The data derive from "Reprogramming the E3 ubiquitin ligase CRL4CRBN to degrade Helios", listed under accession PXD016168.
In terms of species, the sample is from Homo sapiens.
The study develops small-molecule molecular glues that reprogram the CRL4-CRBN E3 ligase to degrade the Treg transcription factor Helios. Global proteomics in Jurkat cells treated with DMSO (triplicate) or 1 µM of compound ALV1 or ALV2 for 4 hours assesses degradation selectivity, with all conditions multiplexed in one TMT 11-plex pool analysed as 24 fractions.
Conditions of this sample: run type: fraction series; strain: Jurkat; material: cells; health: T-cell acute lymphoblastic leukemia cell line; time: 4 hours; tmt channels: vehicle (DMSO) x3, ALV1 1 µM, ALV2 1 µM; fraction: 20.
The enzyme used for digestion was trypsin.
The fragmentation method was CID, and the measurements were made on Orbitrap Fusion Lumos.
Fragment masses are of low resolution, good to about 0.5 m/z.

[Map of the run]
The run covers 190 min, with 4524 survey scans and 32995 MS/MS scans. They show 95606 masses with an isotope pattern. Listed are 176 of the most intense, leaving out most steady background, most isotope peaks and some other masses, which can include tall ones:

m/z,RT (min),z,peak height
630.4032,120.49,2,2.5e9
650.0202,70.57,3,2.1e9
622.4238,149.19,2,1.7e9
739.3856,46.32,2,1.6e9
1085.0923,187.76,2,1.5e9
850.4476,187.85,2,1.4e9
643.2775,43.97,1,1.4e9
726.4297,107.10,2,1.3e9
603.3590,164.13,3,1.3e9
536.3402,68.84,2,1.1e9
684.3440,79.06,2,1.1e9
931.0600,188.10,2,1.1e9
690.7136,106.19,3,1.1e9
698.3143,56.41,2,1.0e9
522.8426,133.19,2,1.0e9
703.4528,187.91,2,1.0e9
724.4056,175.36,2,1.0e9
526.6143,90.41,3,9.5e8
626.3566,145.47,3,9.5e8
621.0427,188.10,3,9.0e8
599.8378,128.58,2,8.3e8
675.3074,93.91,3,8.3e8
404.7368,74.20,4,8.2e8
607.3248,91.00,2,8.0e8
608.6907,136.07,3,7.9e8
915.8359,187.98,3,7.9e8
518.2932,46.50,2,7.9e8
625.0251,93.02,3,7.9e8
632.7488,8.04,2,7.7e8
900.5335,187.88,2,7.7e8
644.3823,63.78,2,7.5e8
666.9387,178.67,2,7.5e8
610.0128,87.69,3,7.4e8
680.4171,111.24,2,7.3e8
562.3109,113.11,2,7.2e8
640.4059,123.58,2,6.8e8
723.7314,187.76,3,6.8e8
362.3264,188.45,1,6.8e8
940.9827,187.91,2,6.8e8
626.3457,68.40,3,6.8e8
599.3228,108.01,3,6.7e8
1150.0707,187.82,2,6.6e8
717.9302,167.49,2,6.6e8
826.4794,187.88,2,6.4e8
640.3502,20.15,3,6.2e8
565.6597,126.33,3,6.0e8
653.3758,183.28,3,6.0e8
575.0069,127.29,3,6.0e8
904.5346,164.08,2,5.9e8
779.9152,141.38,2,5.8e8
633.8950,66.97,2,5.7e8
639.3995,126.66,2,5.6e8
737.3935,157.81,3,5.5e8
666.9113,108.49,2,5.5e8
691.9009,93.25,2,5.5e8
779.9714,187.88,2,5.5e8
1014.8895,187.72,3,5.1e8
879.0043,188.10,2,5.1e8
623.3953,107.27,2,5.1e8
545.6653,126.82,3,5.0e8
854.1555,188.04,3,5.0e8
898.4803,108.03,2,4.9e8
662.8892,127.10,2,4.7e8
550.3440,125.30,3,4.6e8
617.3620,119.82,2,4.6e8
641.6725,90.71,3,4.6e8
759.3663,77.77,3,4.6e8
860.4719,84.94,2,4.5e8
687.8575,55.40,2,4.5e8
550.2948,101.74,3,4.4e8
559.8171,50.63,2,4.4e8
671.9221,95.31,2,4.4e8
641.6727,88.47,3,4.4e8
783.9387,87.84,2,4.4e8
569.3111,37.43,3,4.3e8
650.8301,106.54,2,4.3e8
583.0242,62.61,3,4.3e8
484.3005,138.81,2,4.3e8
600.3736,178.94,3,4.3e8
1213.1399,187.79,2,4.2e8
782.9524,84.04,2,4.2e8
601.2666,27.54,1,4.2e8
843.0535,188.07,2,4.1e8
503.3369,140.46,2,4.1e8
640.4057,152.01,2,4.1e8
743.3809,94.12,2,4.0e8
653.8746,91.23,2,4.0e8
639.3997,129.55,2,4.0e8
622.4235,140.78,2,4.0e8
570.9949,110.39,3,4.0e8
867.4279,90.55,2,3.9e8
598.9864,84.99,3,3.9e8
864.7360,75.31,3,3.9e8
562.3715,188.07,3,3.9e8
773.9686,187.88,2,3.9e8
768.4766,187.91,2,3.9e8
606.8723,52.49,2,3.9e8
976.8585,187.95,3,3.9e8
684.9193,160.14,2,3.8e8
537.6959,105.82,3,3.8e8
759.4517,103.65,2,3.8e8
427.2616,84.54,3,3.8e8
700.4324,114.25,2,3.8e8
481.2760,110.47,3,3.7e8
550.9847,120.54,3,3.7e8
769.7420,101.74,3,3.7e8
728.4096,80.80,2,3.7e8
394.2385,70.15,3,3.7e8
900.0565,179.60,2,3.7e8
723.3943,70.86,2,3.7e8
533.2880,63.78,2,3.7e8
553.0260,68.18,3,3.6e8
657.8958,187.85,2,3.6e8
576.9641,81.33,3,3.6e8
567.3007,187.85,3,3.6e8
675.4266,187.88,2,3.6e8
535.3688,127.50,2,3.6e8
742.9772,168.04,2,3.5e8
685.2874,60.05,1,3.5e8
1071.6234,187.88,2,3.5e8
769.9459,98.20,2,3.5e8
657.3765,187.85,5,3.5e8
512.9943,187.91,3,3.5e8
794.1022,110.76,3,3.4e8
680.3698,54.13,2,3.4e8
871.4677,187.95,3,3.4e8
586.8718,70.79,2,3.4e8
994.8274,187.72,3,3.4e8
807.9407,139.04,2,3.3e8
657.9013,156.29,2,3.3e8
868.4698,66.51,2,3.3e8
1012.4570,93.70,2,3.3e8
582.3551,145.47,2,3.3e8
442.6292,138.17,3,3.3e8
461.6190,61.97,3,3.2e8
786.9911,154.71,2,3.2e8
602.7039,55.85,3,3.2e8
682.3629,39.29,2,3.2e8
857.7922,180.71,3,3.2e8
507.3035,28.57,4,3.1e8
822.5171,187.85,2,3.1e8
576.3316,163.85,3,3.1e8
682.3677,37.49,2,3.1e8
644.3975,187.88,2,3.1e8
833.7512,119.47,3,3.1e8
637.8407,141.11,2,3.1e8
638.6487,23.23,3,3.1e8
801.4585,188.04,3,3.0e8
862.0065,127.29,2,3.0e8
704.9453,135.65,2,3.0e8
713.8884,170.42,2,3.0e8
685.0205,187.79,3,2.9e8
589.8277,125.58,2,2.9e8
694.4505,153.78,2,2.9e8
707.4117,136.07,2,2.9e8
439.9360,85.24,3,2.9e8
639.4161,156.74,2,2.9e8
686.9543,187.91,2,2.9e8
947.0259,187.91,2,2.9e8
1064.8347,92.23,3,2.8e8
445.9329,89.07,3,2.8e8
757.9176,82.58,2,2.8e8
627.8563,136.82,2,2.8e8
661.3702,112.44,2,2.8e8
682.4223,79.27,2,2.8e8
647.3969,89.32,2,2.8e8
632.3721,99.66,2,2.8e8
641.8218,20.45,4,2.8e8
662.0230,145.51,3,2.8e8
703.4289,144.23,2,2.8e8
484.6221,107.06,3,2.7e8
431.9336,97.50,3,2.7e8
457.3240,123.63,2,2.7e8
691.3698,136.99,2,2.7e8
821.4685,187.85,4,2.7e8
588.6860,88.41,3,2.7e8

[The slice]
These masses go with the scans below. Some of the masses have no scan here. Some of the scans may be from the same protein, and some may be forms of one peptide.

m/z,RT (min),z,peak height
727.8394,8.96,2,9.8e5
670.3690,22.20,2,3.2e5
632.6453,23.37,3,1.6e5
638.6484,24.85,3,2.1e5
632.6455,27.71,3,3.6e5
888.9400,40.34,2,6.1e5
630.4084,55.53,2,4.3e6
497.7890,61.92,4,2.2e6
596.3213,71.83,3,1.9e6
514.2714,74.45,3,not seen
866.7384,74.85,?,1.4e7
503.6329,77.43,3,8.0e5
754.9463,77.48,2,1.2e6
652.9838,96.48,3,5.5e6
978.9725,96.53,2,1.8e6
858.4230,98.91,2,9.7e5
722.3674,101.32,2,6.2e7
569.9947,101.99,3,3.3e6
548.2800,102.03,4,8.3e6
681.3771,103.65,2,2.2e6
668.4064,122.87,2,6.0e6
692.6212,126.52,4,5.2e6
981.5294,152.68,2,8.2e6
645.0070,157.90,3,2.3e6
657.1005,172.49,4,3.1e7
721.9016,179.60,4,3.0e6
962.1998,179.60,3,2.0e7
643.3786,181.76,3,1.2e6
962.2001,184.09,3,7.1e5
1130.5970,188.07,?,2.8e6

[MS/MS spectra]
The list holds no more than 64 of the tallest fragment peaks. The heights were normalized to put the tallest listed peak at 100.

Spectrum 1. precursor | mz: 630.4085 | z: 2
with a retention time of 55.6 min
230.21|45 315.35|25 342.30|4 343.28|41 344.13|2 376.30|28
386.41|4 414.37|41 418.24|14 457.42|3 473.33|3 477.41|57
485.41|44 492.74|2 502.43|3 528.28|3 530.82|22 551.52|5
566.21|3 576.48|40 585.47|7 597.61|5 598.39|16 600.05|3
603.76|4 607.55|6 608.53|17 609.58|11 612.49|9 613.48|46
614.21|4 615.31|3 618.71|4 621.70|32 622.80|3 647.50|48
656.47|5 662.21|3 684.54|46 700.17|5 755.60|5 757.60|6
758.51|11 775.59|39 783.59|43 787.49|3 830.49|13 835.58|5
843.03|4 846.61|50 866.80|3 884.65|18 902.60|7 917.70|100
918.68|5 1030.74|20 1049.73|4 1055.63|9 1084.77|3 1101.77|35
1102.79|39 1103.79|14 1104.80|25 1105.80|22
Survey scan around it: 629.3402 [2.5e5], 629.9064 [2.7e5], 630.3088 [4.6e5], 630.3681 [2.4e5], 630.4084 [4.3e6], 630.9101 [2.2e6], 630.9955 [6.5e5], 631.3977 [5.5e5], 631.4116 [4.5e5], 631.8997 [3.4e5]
Annotation:
376.30: y1
477.41: y2
576.48: y3
647.50: y4
775.59: y5
846.61: y6
917.70: y7
343.28: b1
414.37: b2
485.41: b3
613.48: b4
684.54: b5
783.59: b6
884.65: b7
757.60: y5-H2O
758.51: y5-NH3
315.35: a1
386.41: a2
457.42: a3
585.47: a4
656.47: a5
755.60: a6
621.70: precursor-H2O++
918.68: y7 13C
Proposed sequence: (+229.16)-IAAQAVTK(+229.16)
Reliability: 0.99
From: GTPase IMAP family member 7 (GIMAP7, Q8NHV1)

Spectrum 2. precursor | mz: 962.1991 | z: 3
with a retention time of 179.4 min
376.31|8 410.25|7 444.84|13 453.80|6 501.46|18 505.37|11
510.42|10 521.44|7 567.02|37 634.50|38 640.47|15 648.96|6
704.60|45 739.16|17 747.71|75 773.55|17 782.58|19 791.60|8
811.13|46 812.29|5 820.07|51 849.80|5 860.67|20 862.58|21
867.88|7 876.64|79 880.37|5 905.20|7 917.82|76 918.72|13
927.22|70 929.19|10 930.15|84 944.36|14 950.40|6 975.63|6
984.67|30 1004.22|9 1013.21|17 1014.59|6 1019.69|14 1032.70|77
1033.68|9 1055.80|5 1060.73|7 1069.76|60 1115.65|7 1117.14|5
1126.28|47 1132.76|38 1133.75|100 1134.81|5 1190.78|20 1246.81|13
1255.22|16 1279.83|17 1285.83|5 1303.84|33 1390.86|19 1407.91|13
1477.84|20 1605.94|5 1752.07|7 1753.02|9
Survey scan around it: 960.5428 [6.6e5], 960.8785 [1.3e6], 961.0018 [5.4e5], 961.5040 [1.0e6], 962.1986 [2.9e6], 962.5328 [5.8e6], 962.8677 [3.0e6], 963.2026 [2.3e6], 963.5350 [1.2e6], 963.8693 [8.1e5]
Annotation:
376.31: y1
505.37: y2
860.67: y5
917.82: y6
1032.70: y7
1133.75: y8
1246.81: y9
1303.84: y10
1390.86: y11
1477.84: y12
1605.94: y13
1753.02: y14
521.44: b3
410.25: b6++
453.80: b7++
1019.69: b8
510.42: b8++
1132.76: b9
567.02: b9++
1279.83: b10
640.47: b10++
1407.91: b11
704.60: b11++
820.07: b14++
1752.07: b15
876.64: b15++
927.22: b16++
984.67: b17++
1013.21: b18++
1069.76: b19++
1190.78: b21++
1255.22: b22++
1014.59: y7-H2O
1285.83: y10-H2O
444.84: b7-H2O++
501.46: b8-H2O++
739.16: b12-H2O++
782.58: b13-H2O++
811.13: b14-H2O++
975.63: b17-H2O++
1004.22: b18-H2O++
1060.73: b19-H2O++
634.50: y3 or b4
747.71: y4 or b12++
1126.28: y19++ or b20++
918.72: y6 13C
1134.81: y8 13C
Proposed sequence: (+229.16)-GPHLANSILFQSSGLTN(+0.98)GIIEEK(+229.16)
Reliability: 0.99
From: Guanine nucleotide-binding protein-like 3 (GNL3, Q9BVP2)

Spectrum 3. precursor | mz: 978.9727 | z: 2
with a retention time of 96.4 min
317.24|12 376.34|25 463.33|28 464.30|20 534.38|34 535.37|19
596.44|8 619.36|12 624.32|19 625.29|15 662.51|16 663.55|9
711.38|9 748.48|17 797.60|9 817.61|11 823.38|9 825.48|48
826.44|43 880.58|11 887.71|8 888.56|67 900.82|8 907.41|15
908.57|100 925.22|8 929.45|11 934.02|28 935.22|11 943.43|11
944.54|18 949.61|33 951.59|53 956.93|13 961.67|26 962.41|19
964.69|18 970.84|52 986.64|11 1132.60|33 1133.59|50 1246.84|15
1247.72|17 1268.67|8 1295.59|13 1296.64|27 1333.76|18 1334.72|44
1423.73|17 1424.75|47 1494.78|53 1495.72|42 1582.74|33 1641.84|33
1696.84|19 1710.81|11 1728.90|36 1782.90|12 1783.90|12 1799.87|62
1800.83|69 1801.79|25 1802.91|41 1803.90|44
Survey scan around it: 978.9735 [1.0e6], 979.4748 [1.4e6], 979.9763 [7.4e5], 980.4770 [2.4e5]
Annotation:
376.34: y1
463.33: y2
534.38: y3
662.51: y4
825.48: y5
1132.60: y7
1246.84: y8
1333.76: y9
317.24: b1
464.30: b2
624.32: b3
711.38: b4
1295.59: b8
1423.73: b9
1494.78: b10
596.44: a3
970.84: precursor-NH3++
663.55: y4 13C
1495.72: b10 13C
Proposed sequence: (+229.16)-SFC(+57.02)SNFC(+57.02)YQASK(+229.16)
Reliability: 0.99
From: Putative RNA polymerase II subunit B1 CTD phosphatase RPAP2 (RPAP2, Q8IXW5)

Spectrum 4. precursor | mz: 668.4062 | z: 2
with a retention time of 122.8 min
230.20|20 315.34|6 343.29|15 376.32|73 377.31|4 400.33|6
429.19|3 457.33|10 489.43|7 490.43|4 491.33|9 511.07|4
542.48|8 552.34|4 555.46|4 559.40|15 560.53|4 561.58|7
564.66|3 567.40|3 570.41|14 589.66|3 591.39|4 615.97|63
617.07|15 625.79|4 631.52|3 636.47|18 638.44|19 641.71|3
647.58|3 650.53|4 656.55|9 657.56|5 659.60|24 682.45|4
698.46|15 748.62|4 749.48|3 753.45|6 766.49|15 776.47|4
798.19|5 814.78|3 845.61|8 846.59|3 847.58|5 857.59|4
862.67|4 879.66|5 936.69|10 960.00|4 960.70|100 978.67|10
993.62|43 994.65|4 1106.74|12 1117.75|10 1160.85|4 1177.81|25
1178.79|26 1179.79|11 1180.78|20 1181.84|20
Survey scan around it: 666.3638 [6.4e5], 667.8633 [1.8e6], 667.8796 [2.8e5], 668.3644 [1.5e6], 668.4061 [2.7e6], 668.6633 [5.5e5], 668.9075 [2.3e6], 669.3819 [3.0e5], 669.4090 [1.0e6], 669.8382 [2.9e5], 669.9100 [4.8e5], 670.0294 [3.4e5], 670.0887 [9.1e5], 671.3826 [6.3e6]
Annotation:
376.32: y1
491.33: y2
638.44: y3
766.49: y4
879.66: y5
936.69: y6
993.62: y7
343.29: b1
400.33: b2
457.33: b3
570.41: b4
698.46: b5
845.61: b6
960.70: b7
552.34: b4-H2O
315.34: a1
542.48: a4
659.60: precursor-H2O++
377.31: y1 13C
846.59: b6 13C
994.65: y7 13C
Proposed sequence: (+229.16)-LGGLQFDK(+229.16)
Reliability: 0.99
From: Conserved oligomeric Golgi complex subunit 4 (COG4, Q9H9E3)

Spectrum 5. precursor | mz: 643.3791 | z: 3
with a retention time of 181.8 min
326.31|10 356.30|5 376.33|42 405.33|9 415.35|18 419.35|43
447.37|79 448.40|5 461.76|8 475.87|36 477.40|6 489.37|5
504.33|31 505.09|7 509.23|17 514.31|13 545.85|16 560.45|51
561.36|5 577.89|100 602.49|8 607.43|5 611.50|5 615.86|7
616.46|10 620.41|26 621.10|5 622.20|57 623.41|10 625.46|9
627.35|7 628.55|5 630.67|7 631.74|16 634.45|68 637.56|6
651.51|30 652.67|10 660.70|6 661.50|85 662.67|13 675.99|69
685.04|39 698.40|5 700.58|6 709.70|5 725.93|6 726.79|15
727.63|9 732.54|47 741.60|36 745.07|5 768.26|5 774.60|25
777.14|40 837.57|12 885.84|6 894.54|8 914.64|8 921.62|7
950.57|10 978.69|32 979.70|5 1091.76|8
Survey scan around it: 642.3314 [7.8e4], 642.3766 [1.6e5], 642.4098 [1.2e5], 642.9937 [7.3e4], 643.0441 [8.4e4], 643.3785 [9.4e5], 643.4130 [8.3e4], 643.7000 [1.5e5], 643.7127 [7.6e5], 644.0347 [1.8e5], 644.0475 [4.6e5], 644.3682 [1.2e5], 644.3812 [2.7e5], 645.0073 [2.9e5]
Annotation:
376.33: y1
447.37: y2
560.45: y3
661.50: y4
774.60: y5
921.62: y6
461.76: y6++
978.69: y7
1091.76: y8
514.31: b3
651.51: b4
326.31: b4++
837.57: b5
419.35: b5++
950.57: b6
475.87: b6++
504.33: b7++
577.89: b8++
634.45: b9++
685.04: b10++
741.60: b11++
777.14: b12++
625.46: b9-H2O++
675.99: b10-H2O++
732.54: b11-H2O++
448.40: y2 13C
561.36: y3 13C
652.67: b4 13C
662.67: y4 13C
979.70: y7 13C
Proposed sequence: (+229.16)-NLGHWLGM(+15.99)ITLAK(+229.16)
Reliability: 0.99
From: CCR4-NOT transcription complex subunit 1 (CNOT1, A5YKK6)

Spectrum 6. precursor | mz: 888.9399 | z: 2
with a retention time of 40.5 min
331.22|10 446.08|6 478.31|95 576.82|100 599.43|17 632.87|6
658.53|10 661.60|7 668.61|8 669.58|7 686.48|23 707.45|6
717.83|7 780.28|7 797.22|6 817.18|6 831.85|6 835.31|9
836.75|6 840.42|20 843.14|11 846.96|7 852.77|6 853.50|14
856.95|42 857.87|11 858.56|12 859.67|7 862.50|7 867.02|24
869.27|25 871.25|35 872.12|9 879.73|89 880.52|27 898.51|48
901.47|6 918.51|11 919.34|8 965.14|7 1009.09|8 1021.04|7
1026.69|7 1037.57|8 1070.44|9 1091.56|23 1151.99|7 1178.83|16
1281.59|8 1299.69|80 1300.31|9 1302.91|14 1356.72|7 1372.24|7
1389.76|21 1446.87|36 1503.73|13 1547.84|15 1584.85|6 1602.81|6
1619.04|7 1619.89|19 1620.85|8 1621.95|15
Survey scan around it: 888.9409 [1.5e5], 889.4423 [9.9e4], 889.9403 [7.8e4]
Annotation:
478.31: y4
707.45: y6
1091.56: y10
1389.76: y13
1446.87: y14
331.22: b1
599.43: b4
686.48: b5
898.51: b7
1299.69: b11
1356.72: b12
1503.73: b13
1602.81: b14
862.50: y8-NH3
1281.59: b11-H2O
1584.85: b14-H2O
658.53: a5
Proposed sequence: (+229.16)-TGPNSPDTANDGFVR
Reliability: 0.99
From: Heterogeneous nuclear ribonucleoprotein H (HNRNPH1, P31943) (or a close relative)

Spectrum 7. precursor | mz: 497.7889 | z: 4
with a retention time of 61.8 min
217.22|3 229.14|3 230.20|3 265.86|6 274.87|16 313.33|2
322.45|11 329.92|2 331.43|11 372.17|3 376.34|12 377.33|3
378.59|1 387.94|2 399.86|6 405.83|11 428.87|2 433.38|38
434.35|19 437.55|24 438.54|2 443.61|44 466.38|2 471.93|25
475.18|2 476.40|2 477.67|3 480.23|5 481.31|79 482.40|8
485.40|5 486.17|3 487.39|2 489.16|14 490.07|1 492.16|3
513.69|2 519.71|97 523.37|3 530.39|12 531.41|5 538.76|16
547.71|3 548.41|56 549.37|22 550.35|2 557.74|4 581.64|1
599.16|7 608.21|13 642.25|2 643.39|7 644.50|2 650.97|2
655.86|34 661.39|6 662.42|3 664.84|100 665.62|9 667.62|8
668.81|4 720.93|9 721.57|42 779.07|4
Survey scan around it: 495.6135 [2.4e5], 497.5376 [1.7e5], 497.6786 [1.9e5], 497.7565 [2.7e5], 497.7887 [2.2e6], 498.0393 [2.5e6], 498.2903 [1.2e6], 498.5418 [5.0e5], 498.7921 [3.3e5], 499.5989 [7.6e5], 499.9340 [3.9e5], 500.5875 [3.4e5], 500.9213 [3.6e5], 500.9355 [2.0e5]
Annotation:
376.34: y1
433.38: y2
548.41: y3
274.87: y3++
661.39: y4
331.43: y4++
480.23: b2
608.21: b9++
405.83: b9+++
664.84: b10++
443.61: b10+++
720.93: b11++
481.31: b11+++
519.71: b12+++
530.39: y3-H2O
377.33: y1 13C
662.42: y4 13C
Proposed sequence: (+229.16)-HIPEAHQATLLDGK(+229.16)
Reliability: 0.99
From: Biorientation of chromosomes in cell division protein 1-like 1 (BOD1L1, Q8NFC6)

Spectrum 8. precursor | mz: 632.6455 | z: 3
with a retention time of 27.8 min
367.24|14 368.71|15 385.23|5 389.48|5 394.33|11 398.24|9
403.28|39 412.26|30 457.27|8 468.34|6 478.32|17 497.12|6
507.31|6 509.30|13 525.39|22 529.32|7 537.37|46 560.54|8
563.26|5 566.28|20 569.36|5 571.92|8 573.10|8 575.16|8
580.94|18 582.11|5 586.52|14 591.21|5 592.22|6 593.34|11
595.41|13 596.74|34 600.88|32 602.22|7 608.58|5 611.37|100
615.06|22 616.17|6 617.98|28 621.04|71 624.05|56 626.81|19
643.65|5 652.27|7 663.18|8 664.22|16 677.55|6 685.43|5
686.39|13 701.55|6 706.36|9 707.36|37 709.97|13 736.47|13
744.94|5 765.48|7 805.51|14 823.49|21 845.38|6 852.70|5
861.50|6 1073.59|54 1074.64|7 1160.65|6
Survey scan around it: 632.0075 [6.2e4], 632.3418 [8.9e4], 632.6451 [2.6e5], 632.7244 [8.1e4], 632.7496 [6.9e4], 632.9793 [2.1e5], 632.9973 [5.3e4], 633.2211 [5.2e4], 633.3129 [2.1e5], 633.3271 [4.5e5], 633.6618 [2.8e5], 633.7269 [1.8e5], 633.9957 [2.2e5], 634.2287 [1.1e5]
Annotation:
478.32: y4
593.34: y5
707.36: y6
1073.59: y10
537.37: y10++
1160.65: y11
580.94: y11++
686.39: y13++
765.48: y15++
367.24: b1
468.34: b2
525.39: b3
736.47: b5
368.71: b5++
823.49: b6
412.26: b6++
509.30: b8++
595.41: b10++
652.27: b11++
709.97: b12++
403.28: y3-H2O
507.31: b3-H2O
805.51: b6-H2O
586.52: b10-H2O++
626.81: precursor-H2O+++
1074.64: y10 13C
Proposed sequence: (+229.16)-HTGPNSPD(-18.01)TANDGFVR
Reliability: 0.75
Competing matches: (+229.16)-HTGPNSPDT(-18.01)ANDGFVR, 0.10
From: Heterogeneous nuclear ribonucleoprotein H (HNRNPH1, P31943) (or a close relative)

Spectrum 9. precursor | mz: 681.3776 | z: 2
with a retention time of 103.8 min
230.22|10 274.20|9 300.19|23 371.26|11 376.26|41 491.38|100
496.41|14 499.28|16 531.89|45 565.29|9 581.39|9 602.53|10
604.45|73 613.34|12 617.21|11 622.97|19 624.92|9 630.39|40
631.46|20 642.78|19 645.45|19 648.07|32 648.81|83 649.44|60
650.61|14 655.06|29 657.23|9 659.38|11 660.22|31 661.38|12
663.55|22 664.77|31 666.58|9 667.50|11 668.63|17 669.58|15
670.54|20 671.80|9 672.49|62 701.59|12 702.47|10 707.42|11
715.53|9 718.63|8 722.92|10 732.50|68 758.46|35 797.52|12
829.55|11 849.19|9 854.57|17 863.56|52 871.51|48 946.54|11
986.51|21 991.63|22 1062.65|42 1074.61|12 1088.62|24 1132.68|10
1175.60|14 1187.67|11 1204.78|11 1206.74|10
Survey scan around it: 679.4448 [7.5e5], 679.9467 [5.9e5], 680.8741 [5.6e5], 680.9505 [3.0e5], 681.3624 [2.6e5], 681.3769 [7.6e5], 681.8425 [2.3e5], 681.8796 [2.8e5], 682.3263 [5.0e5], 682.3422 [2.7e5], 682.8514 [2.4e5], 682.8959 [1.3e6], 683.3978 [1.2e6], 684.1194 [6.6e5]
Annotation:
376.26: y1
491.38: y2
604.45: y3
732.50: y4
863.56: y5
991.63: y6
496.41: y6++
1062.65: y7
531.89: y7++
624.92: y8++
300.19: b2
371.26: b3
499.28: b4
630.39: b5
758.46: b6
871.51: b7
986.51: b8
613.34: b5-NH3
854.57: b7-NH3
672.49: precursor-H2O++
631.46: b5 13C
Proposed sequence: LWAQMQIDK(+229.16)
Reliability: 0.99
From: Ran-binding protein 3 (RANBP3, Q9H6Z4)

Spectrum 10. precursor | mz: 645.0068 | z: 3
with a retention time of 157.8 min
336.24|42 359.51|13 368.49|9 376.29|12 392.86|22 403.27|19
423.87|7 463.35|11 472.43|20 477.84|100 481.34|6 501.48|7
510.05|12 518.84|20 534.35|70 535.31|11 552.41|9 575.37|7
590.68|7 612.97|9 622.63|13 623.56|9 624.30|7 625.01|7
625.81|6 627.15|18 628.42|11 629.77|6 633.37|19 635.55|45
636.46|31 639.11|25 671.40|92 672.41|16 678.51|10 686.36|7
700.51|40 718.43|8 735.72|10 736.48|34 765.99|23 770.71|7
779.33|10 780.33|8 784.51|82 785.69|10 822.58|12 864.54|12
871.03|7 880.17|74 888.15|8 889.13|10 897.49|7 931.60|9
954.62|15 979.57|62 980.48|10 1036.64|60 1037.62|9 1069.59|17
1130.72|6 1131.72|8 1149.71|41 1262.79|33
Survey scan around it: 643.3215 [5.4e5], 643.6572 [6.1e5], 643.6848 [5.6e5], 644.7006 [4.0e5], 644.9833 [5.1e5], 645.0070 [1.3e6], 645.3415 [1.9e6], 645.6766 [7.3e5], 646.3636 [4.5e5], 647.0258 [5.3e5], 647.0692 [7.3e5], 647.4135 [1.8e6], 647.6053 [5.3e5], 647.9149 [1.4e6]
Annotation:
403.27: y3
534.35: y4
671.40: y5
336.24: y5++
784.51: y6
392.86: y6++
897.49: y7
954.62: y8
477.84: y8++
1069.59: y9
472.43: b2
635.55: b3
736.48: b4
864.54: b5
979.57: b6
1036.64: b7
518.84: b7++
1149.71: b8
575.37: b8++
1262.79: b9
700.51: b10++
765.99: b11++
822.58: b12++
880.17: b13++
718.43: b4-H2O
510.05: b7-H2O++
1131.72: b8-H2O
871.03: b13-H2O++
639.11: precursor-H2O+++
672.41: y5 13C
785.69: y6 13C
980.48: b6 13C
1037.62: b7 13C
Proposed sequence: (+229.16)-ELYTQN(+0.98)GILHMLDR
Reliability: 0.99
From: RNA polymerase II subunit A C-terminal domain phosphatase SSU72 (SSU72, Q9NP77)

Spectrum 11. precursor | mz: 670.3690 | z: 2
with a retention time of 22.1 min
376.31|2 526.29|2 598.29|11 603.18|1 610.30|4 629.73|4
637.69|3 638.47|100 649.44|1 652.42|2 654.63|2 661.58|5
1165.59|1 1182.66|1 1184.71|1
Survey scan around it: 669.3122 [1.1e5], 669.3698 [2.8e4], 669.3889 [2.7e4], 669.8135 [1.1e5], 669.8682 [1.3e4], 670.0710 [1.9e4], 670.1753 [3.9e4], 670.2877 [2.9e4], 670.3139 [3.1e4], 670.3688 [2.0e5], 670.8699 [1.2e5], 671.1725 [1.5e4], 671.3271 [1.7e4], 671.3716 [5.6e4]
Annotation:
376.31: y1
652.42: y3
661.58: precursor-H2O++
Proposed sequence: (+229.16)-GNSSLM(+15.99)EK(+229.16)
Reliability: 0.90
From: Biorientation of chromosomes in cell division protein 1-like 1 (BOD1L1, Q8NFC6)

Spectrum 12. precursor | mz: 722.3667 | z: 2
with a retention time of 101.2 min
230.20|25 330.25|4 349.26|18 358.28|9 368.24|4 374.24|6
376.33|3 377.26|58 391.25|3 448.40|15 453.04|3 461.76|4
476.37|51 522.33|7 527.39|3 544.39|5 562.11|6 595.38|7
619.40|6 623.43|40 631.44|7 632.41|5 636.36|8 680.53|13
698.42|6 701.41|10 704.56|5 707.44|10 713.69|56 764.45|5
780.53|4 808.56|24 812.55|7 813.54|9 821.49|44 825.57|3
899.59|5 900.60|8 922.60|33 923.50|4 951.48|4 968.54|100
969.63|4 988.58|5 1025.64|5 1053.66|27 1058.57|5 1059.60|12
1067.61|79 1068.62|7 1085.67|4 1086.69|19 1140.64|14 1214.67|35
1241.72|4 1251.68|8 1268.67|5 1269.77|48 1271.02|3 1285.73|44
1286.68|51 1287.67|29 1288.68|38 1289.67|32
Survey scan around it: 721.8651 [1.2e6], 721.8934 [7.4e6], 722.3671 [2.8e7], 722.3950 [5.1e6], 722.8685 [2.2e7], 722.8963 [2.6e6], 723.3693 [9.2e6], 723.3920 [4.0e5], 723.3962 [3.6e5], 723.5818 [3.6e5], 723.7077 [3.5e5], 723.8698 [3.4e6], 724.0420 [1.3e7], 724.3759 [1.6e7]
Annotation:
391.25: y3
522.33: y4
636.36: y5
764.45: y6
821.49: y7
968.54: y8
1067.61: y9
377.26: b1
476.37: b2
623.43: b3
680.53: b4
808.56: b5
922.60: b6
1053.66: b7
1140.64: b8
1269.77: b9
374.24: y3-NH3
619.40: y5-NH3
951.48: y8-NH3
1251.68: b9-H2O
349.26: a1
448.40: a2
780.53: a5
1025.64: a7
1241.72: a9
713.69: precursor-H2O++
923.50: b6 13C
969.63: y8 13C
1068.62: y9 13C
Proposed sequence: (+229.16)-FVFGQNMSER
Reliability: 0.99
From: Ran-binding protein 3 (RANBP3, Q9H6Z4)

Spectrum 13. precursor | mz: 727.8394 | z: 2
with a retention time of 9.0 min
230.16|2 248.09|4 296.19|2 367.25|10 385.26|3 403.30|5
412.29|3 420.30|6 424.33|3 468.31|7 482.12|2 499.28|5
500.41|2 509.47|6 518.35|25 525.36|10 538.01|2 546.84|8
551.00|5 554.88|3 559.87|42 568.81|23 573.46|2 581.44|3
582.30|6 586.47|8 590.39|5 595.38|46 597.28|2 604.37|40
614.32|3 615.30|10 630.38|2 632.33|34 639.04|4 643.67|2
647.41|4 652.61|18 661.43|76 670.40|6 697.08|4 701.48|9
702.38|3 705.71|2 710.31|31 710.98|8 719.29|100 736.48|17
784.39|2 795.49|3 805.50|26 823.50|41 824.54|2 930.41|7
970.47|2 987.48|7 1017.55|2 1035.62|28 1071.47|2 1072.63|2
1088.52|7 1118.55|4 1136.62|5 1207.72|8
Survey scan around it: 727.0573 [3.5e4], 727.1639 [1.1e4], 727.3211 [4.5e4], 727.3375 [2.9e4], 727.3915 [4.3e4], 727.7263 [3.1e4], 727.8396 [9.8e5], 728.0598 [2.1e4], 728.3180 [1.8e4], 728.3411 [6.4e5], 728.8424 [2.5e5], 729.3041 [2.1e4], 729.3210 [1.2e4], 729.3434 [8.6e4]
Annotation:
248.09: y2
420.30: y4
632.33: y6
930.41: y9
987.48: y10
1088.52: y11
367.25: b1
468.31: b2
525.36: b3
736.48: b5
823.50: b6
412.29: b6++
1035.62: b8
1136.62: b9
568.81: b9++
1207.72: b10
661.43: b11++
230.16: y2-H2O
614.32: y6-H2O
615.30: y6-NH3
970.47: y10-NH3
1071.47: y11-NH3
805.50: b6-H2O
1017.55: b8-H2O
1118.55: b9-H2O
652.61: b11-H2O++
795.49: a6
518.35: b8++ or y5-NH3
604.37: b4-H2O or b10++
824.54: b6 13C
Proposed sequence: (+229.16)-HTGPNSPDTAND
Reliability: 0.99
From: Heterogeneous nuclear ribonucleoprotein H (HNRNPH1, P31943) (or a close relative)

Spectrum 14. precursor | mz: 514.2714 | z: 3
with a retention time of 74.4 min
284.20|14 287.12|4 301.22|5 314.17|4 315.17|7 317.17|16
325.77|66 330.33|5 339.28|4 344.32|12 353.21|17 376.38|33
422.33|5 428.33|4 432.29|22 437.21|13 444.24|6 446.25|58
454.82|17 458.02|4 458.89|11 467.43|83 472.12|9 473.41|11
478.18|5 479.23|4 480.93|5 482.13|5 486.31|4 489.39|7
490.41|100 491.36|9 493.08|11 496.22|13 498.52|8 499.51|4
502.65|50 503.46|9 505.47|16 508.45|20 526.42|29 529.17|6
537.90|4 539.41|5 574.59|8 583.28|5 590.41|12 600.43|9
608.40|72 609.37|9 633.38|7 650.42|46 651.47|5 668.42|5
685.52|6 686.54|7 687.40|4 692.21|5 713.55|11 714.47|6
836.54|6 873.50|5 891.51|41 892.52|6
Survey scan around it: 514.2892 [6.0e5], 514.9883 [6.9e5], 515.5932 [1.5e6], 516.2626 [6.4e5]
Annotation:
376.38: y1
490.41: y2
650.42: y3
325.77: y3++
836.54: y4
467.43: y5++
539.41: y7++
301.22: b1
608.40: b4
353.21: b5++
891.51: b6
446.25: b6++
526.42: b7++
583.28: b8++
473.41: y2-NH3
633.38: y3-NH3
590.41: b4-H2O
344.32: b5-H2O++
873.50: b6-H2O
508.45: precursor-H2O+++
491.36: y2 13C
609.37: b4 13C
651.47: y3 13C
892.52: b6 13C
Proposed sequence: (+229.16)-AYGSPWC(+57.02)NK(+229.16)
Reliability: 0.99
From: CCR4-NOT transcription complex subunit 1 (CNOT1, A5YKK6)

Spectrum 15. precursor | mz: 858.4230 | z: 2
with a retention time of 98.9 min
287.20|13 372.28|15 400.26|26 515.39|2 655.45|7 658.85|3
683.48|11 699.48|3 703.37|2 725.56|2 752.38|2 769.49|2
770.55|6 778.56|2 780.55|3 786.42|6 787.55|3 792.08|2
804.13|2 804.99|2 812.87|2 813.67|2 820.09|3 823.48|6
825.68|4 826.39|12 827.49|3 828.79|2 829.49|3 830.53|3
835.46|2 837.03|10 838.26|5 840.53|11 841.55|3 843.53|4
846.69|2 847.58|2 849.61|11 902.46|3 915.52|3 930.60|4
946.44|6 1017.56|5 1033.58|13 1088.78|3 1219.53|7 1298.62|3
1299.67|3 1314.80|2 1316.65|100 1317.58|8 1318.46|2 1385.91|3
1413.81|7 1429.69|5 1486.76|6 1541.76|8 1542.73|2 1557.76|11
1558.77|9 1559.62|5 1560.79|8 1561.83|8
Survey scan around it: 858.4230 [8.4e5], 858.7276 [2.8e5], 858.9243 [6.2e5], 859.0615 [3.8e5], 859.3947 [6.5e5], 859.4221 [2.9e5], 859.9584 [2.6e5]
Annotation:
699.48: y6
786.42: y7
946.44: y8
1033.58: y9
1219.53: y10
1316.65: y11
658.85: y11++
1429.69: y12
287.20: b1
400.26: b2
683.48: b4
770.55: b5
930.60: b6
1017.56: b7
1413.81: b11
1541.76: b12
1298.62: y11-H2O
1299.67: y11-NH3
752.38: b5-H2O
372.28: a2
655.45: a4
849.61: precursor-H2O++
787.55: y7 13C
1317.58: y11 13C
1542.73: b12 13C
Proposed sequence: (+229.16)-GLPWSC(+57.02)SAD(-18.01)EVQR
Reliability: 0.60
Competing matches: (+229.16)-GLPWSC(+57.02)SADE(-18.01)VQR, 0.30
From: Heterogeneous nuclear ribonucleoprotein H (HNRNPH1, P31943)

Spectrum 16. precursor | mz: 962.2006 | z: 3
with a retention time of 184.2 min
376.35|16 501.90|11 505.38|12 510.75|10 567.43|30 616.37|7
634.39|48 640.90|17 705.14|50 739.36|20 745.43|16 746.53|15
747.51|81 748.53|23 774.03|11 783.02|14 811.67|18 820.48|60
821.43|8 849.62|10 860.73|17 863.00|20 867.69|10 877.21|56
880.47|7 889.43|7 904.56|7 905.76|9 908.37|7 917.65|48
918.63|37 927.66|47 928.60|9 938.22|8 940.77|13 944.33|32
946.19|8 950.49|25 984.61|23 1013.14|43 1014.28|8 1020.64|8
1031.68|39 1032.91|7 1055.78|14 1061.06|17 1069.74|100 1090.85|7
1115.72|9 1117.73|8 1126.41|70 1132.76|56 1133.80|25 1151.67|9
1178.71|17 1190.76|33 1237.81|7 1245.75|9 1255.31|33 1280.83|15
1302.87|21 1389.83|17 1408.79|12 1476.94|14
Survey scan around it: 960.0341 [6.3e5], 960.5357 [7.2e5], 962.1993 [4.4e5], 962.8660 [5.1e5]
The same precursor as scan 2, but 5 min later. A modification may sit on another residue here, which would move the fragments between the two sites. Shared peaks include that scan's b18++, b19++, b21++, b22++, y1, y2, y5 and y6.
Annotation:
376.35: y1
505.38: y2
634.39: y3
747.51: y4
860.73: y5
917.65: y6
1031.68: y7
1132.76: y8
1245.75: y9
1302.87: y10
1389.83: y11
1476.94: y12
1090.85: y18++
1020.64: b8
1280.83: b10
640.90: b10++
1408.79: b11
705.14: b11++
877.21: b15++
927.66: b16++
984.61: b17++
1013.14: b18++
1069.74: b19++
1190.76: b21++
1255.31: b22++
867.69: y14-H2O++
889.43: b7-H2O
783.02: b13-H2O++
811.67: b14-H2O++
739.36: y12++ or b12-H2O++
820.48: b6 or b14++
1115.72: b9-H2O or y8-NH3
1126.41: y19++ or b20++
Proposed sequence: (+229.16)-GPHLAN(+0.98)SILFQSSGLTNGIIEEK(+229.16)
Reliability: 0.55
From: Guanine nucleotide-binding protein-like 3 (GNL3, Q9BVP2), if the peptide is right

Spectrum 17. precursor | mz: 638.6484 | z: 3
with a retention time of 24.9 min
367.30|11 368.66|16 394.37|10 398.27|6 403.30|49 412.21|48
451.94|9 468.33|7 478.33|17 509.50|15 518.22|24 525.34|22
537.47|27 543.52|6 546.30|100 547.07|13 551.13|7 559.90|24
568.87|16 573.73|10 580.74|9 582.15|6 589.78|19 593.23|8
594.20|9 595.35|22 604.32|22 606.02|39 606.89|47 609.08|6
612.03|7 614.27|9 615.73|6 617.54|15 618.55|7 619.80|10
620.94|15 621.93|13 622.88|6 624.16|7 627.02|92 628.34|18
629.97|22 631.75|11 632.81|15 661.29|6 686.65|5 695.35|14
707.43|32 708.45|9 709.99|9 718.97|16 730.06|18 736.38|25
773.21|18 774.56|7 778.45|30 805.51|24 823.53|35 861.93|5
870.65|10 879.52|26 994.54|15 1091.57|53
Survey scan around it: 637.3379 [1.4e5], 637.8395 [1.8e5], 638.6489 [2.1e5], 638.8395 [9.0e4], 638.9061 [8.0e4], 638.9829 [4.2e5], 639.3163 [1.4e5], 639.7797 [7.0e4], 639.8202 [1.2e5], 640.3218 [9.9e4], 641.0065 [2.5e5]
Relative to scan 6, the neutral mass is about 137.06 Da heavier. The peaks in common include scan 6's y4, y6 and y10. Moved by the same mass: scan 6's b1 to 468.33 (b2 here), b4 to 736.38 (b5 here), b5 to 823.53 (b6 here).
Annotation:
478.33: y4
593.23: y5
707.43: y6
778.45: y7
879.52: y8
994.54: y9
1091.57: y10
546.30: y10++
589.78: y11++
695.35: y13++
774.56: y15++
367.30: b1
468.33: b2
525.34: b3
736.38: b5
368.66: b5++
823.53: b6
412.21: b6++
518.22: b8++
568.87: b9++
661.29: b11++
718.97: b12++
870.65: b15++
403.30: y3-H2O
805.51: b6-H2O
509.50: b8-H2O++
559.90: b9-H2O++
595.35: b10-H2O++
709.99: b12-H2O++
604.32: b10++ or b4-H2O
632.81: precursor-H2O+++
Proposed sequence: (+229.16)-HTGPNSPDTANDGFVR
Reliability: 0.99
From: Heterogeneous nuclear ribonucleoprotein H (HNRNPH1, P31943) (or a close relative)

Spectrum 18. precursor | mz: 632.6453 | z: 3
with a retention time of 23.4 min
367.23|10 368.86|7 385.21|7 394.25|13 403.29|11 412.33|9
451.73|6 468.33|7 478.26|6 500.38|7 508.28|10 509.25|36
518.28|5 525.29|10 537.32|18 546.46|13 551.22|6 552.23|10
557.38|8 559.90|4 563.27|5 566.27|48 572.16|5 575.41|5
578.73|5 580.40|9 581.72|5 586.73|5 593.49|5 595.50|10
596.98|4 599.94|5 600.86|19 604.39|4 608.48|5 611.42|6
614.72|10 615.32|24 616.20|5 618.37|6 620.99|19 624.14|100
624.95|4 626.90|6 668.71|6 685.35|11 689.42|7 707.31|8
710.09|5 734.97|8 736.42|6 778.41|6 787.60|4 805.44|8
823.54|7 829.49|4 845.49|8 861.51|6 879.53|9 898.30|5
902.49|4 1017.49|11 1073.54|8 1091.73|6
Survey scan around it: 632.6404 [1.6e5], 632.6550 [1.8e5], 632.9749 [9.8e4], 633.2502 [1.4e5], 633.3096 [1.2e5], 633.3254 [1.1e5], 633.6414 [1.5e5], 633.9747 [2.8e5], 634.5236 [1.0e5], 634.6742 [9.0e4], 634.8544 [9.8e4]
Annotation:
478.26: y4
707.31: y6
778.41: y7
879.53: y8
546.46: y10++
367.23: b1
468.33: b2
525.29: b3
736.42: b5
805.44: b6
902.49: b7
451.73: b7++
1017.49: b8
509.25: b8++
559.90: b9++
595.50: b10++
689.42: y6-H2O
1073.54: y10-H2O
537.32: y10-H2O++
604.39: b4-H2O
403.29: y3-H2O or b6++
Proposed sequence: (+229.16)-HTGPNS(-18.01)PDTANDGFVR
Reliability: 0.45
Competing matches: (+229.16)-HTGPNSPD(-18.01)TANDGFVR, 0.40
From: Heterogeneous nuclear ribonucleoprotein H (HNRNPH1, P31943) (or a close relative)

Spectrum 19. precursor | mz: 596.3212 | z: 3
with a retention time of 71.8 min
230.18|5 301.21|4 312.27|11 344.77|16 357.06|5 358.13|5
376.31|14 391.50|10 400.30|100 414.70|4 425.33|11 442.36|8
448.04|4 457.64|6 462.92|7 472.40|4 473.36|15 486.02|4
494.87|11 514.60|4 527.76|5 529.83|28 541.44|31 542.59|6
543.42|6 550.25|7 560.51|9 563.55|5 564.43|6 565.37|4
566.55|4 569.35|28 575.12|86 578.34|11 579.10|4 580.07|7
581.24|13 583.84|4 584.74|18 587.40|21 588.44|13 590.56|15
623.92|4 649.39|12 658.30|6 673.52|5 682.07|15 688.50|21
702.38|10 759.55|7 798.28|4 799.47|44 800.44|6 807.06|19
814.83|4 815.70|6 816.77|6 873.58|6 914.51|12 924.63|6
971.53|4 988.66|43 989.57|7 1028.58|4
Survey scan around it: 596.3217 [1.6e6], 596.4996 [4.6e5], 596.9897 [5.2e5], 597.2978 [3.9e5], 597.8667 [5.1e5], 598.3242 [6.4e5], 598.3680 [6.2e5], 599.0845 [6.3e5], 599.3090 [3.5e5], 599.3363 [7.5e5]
Annotation:
312.27: y2
425.33: y3
702.38: y5
799.47: y6
400.30: y6++
914.51: y7
1028.58: y8
550.25: y9++
623.92: y10++
442.36: b2
541.44: b3
688.50: b4
344.77: b4++
759.55: b5
873.58: b6
988.66: b7
494.87: b7++
543.42: b8++
682.07: b10++
807.06: b12++
971.53: b7-NH3
301.21: a1
590.56: precursor-H2O+++
542.59: b3 13C
800.44: y6 13C
989.57: b7 13C
Proposed sequence: (+229.16)-VLVM(+15.99)ANDPNYLHR
Reliability: 0.99
From: Serine/threonine-protein phosphatase 2A 65 kDa regulatory subunit A beta isoform (PPP2R1B, P30154)

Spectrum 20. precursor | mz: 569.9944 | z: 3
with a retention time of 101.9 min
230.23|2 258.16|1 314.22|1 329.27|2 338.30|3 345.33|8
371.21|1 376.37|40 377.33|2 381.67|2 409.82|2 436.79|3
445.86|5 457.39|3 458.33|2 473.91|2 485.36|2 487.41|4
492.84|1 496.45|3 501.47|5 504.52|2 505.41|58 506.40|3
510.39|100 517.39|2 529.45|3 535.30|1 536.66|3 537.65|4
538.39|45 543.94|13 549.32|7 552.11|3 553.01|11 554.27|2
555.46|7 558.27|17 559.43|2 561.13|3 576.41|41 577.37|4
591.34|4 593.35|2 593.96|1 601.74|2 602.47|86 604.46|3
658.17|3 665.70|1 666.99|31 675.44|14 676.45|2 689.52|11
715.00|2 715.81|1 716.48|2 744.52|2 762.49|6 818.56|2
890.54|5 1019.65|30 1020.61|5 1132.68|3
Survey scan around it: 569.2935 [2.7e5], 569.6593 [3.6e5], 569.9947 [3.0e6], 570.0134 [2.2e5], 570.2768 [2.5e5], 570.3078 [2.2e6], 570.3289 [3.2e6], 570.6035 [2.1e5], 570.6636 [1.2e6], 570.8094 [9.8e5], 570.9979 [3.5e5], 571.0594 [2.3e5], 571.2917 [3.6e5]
Annotation:
376.37: y1
505.41: y2
576.41: y3
689.52: y4
345.33: y4++
818.56: y5
473.91: y6++
553.01: y8++
457.39: b2
604.46: b3
675.44: b4
762.49: b5
890.54: b6
445.86: b6++
1019.65: b7
510.39: b7++
1132.68: b8
602.47: b9++
666.99: b10++
487.41: y2-H2O
543.94: y8-H2O++
436.79: b6-H2O++
501.47: b7-H2O++
593.35: b9-H2O++
377.33: y1 13C
506.40: y2 13C
577.37: y3 13C
676.45: b4 13C
1020.61: b7 13C
Proposed sequence: (+229.16)-VQFASQEIAEK(+229.16)
Reliability: 0.65
Competing matches: (+229.16)-VQFASQELAEK(+229.16), 0.35
From: Heterogeneous nuclear ribonucleoprotein H (HNRNPH1, P31943) (or a close relative)

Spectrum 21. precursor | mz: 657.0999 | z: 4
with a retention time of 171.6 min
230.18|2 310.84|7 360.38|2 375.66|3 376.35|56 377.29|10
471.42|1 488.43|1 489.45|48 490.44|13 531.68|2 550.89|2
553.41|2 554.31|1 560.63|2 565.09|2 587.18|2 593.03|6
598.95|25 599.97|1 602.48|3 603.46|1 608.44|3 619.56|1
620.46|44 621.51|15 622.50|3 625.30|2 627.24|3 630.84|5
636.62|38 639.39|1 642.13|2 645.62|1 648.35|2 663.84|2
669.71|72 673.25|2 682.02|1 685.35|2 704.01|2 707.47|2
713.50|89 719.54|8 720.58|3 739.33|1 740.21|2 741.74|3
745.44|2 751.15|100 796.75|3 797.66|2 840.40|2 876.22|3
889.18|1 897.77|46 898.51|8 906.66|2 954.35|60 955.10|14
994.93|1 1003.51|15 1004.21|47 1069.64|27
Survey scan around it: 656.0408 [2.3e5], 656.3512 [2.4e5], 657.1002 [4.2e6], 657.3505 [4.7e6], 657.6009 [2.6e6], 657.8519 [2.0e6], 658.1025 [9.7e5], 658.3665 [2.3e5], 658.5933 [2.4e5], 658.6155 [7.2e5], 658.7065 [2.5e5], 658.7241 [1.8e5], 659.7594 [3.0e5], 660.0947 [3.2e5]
Annotation:
376.35: y1
489.45: y2
620.46: y3
310.84: y3++
719.54: y4
360.38: y4++
553.41: b3
608.44: b9++
897.77: b14++
598.95: b14+++
954.35: b15++
636.62: b15+++
1003.51: b16++
669.71: b16+++
713.50: b17+++
751.15: b18+++
602.48: y3-H2O
377.29: y1 13C
490.44: y2 13C
621.51: y3 13C
720.58: y4 13C
Proposed sequence: (+229.16)-HADPLHDLSFDNSDLVMLK(+229.16)
Reliability: 0.99
From: Integrator complex subunit 1 (INTS1, Q8N201)

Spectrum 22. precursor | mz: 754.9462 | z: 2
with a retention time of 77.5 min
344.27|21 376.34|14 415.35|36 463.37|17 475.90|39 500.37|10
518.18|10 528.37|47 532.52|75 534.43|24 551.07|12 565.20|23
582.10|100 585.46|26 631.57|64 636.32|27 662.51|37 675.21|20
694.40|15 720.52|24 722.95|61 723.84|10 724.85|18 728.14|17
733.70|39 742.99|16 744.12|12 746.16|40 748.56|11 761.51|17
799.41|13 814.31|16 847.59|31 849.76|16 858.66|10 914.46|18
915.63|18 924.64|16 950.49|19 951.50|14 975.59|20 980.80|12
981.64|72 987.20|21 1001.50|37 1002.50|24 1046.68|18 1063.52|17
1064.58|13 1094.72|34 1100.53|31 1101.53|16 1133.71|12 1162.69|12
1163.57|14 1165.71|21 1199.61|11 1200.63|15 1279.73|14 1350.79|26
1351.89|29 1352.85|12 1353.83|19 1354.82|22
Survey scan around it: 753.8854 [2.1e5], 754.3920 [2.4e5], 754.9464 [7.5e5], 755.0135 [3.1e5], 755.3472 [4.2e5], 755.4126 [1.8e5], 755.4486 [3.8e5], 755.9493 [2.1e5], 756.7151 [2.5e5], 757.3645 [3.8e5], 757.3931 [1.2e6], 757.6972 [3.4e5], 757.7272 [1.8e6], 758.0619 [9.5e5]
Annotation:
376.34: y1
463.37: y2
534.43: y3
662.51: y4
761.51: y5
924.64: y6
981.64: y7
1094.72: y8
1165.71: y9
344.27: b1
415.35: b2
528.37: b3
585.46: b4
748.56: b5
847.59: b6
975.59: b7
1046.68: b8
1133.71: b9
500.37: a3
720.52: a5
746.16: precursor-H2O++
Proposed sequence: (+229.16)-NALGYVQASK(+229.16)
Reliability: 0.99
From: NudC domain-containing protein 1 (NUDCD1, Q96RS6)

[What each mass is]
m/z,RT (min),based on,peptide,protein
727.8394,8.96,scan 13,(+229.16)-HTGPNSPDTAND,HNRNPH1 (or a close relative)
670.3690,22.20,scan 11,(+229.16)-GNSSLM(+15.99)EK(+229.16),BOD1L1
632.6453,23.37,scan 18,(+229.16)-HTGPNS(-18.01)PDTANDGFVR (site uncertain),HNRNPH1 (or a close relative)
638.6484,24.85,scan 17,(+229.16)-HTGPNSPDTANDGFVR,HNRNPH1 (or a close relative)
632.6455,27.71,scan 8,(+229.16)-HTGPNSPD(-18.01)TANDGFVR (site uncertain),HNRNPH1 (or a close relative)
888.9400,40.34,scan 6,(+229.16)-TGPNSPDTANDGFVR,HNRNPH1 (or a close relative)
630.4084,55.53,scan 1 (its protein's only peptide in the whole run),(+229.16)-IAAQAVTK(+229.16),GIMAP7 (rests on one peptide)
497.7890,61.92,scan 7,(+229.16)-HIPEAHQATLLDGK(+229.16),BOD1L1
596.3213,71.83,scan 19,(+229.16)-VLVM(+15.99)ANDPNYLHR,PPP2R1B
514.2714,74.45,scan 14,(+229.16)-AYGSPWC(+57.02)NK(+229.16),CNOT1
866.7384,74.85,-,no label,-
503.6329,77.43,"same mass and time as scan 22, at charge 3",(+229.16)-NALGYVQASK(+229.16),NUDCD1
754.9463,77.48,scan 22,(+229.16)-NALGYVQASK(+229.16),NUDCD1
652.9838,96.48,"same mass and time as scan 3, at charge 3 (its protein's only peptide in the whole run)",(+229.16)-SFC(+57.02)SNFC(+57.02)YQASK(+229.16),RPAP2 (rests on one peptide)
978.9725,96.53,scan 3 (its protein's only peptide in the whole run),(+229.16)-SFC(+57.02)SNFC(+57.02)YQASK(+229.16),RPAP2 (rests on one peptide)
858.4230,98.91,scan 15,(+229.16)-GLPWSC(+57.02)SAD(-18.01)EVQR (site uncertain),HNRNPH1
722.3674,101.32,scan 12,(+229.16)-FVFGQNMSER,RANBP3
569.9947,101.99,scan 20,(+229.16)-VQFASQEIAEK(+229.16) (I or L uncertain),HNRNPH1 (or a close relative)
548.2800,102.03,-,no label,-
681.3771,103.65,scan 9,LWAQMQIDK(+229.16),RANBP3
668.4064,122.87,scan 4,(+229.16)-LGGLQFDK(+229.16),COG4
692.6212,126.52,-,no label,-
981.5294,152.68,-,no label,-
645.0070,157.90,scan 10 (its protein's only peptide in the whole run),(+229.16)-ELYTQN(+0.98)GILHMLDR,SSU72 (rests on one peptide)
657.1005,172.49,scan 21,(+229.16)-HADPLHDLSFDNSDLVMLK(+229.16),INTS1
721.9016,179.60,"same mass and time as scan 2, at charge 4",(+229.16)-GPHLANSILFQSSGLTN(+0.98)GIIEEK(+229.16),GNL3
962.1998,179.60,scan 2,(+229.16)-GPHLANSILFQSSGLTN(+0.98)GIIEEK(+229.16),GNL3
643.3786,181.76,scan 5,(+229.16)-NLGHWLGM(+15.99)ITLAK(+229.16),CNOT1
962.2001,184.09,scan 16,(+229.16)-GPHLAN(+0.98)SILFQSSGLTNGIIEEK(+229.16) (uncertain),"GNL3, if the peptide is right"
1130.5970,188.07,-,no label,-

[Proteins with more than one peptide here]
- Scans 5 and 14: 2 peptides of CCR4-NOT transcription complex subunit 1 (CNOT1, A5YKK6). These scans cover residues 1194-1206 and 1700-1708 of its 2376 residues.
- Scans 6, 8, 13, 15, 17, 18 and 20: 5 peptides of Heterogeneous nuclear ribonucleoprotein H (HNRNPH1, P31943). These scans cover residues 17-29, 99-114 and 157-167 of its 449 residues. 4 of the peptides could also come from a close relative.
- Scans 7 and 11: 2 peptides of Biorientation of chromosomes in cell division protein 1-like 1 (BOD1L1, Q8NFC6). These scans cover residues 1057-1064 and 1365-1378 of its 3051 residues.
- Scans 9 and 12: 2 peptides of Ran-binding protein 3 (RANBP3, Q9H6Z4). These scans cover residues 321-330 and 459-467 of its 567 residues.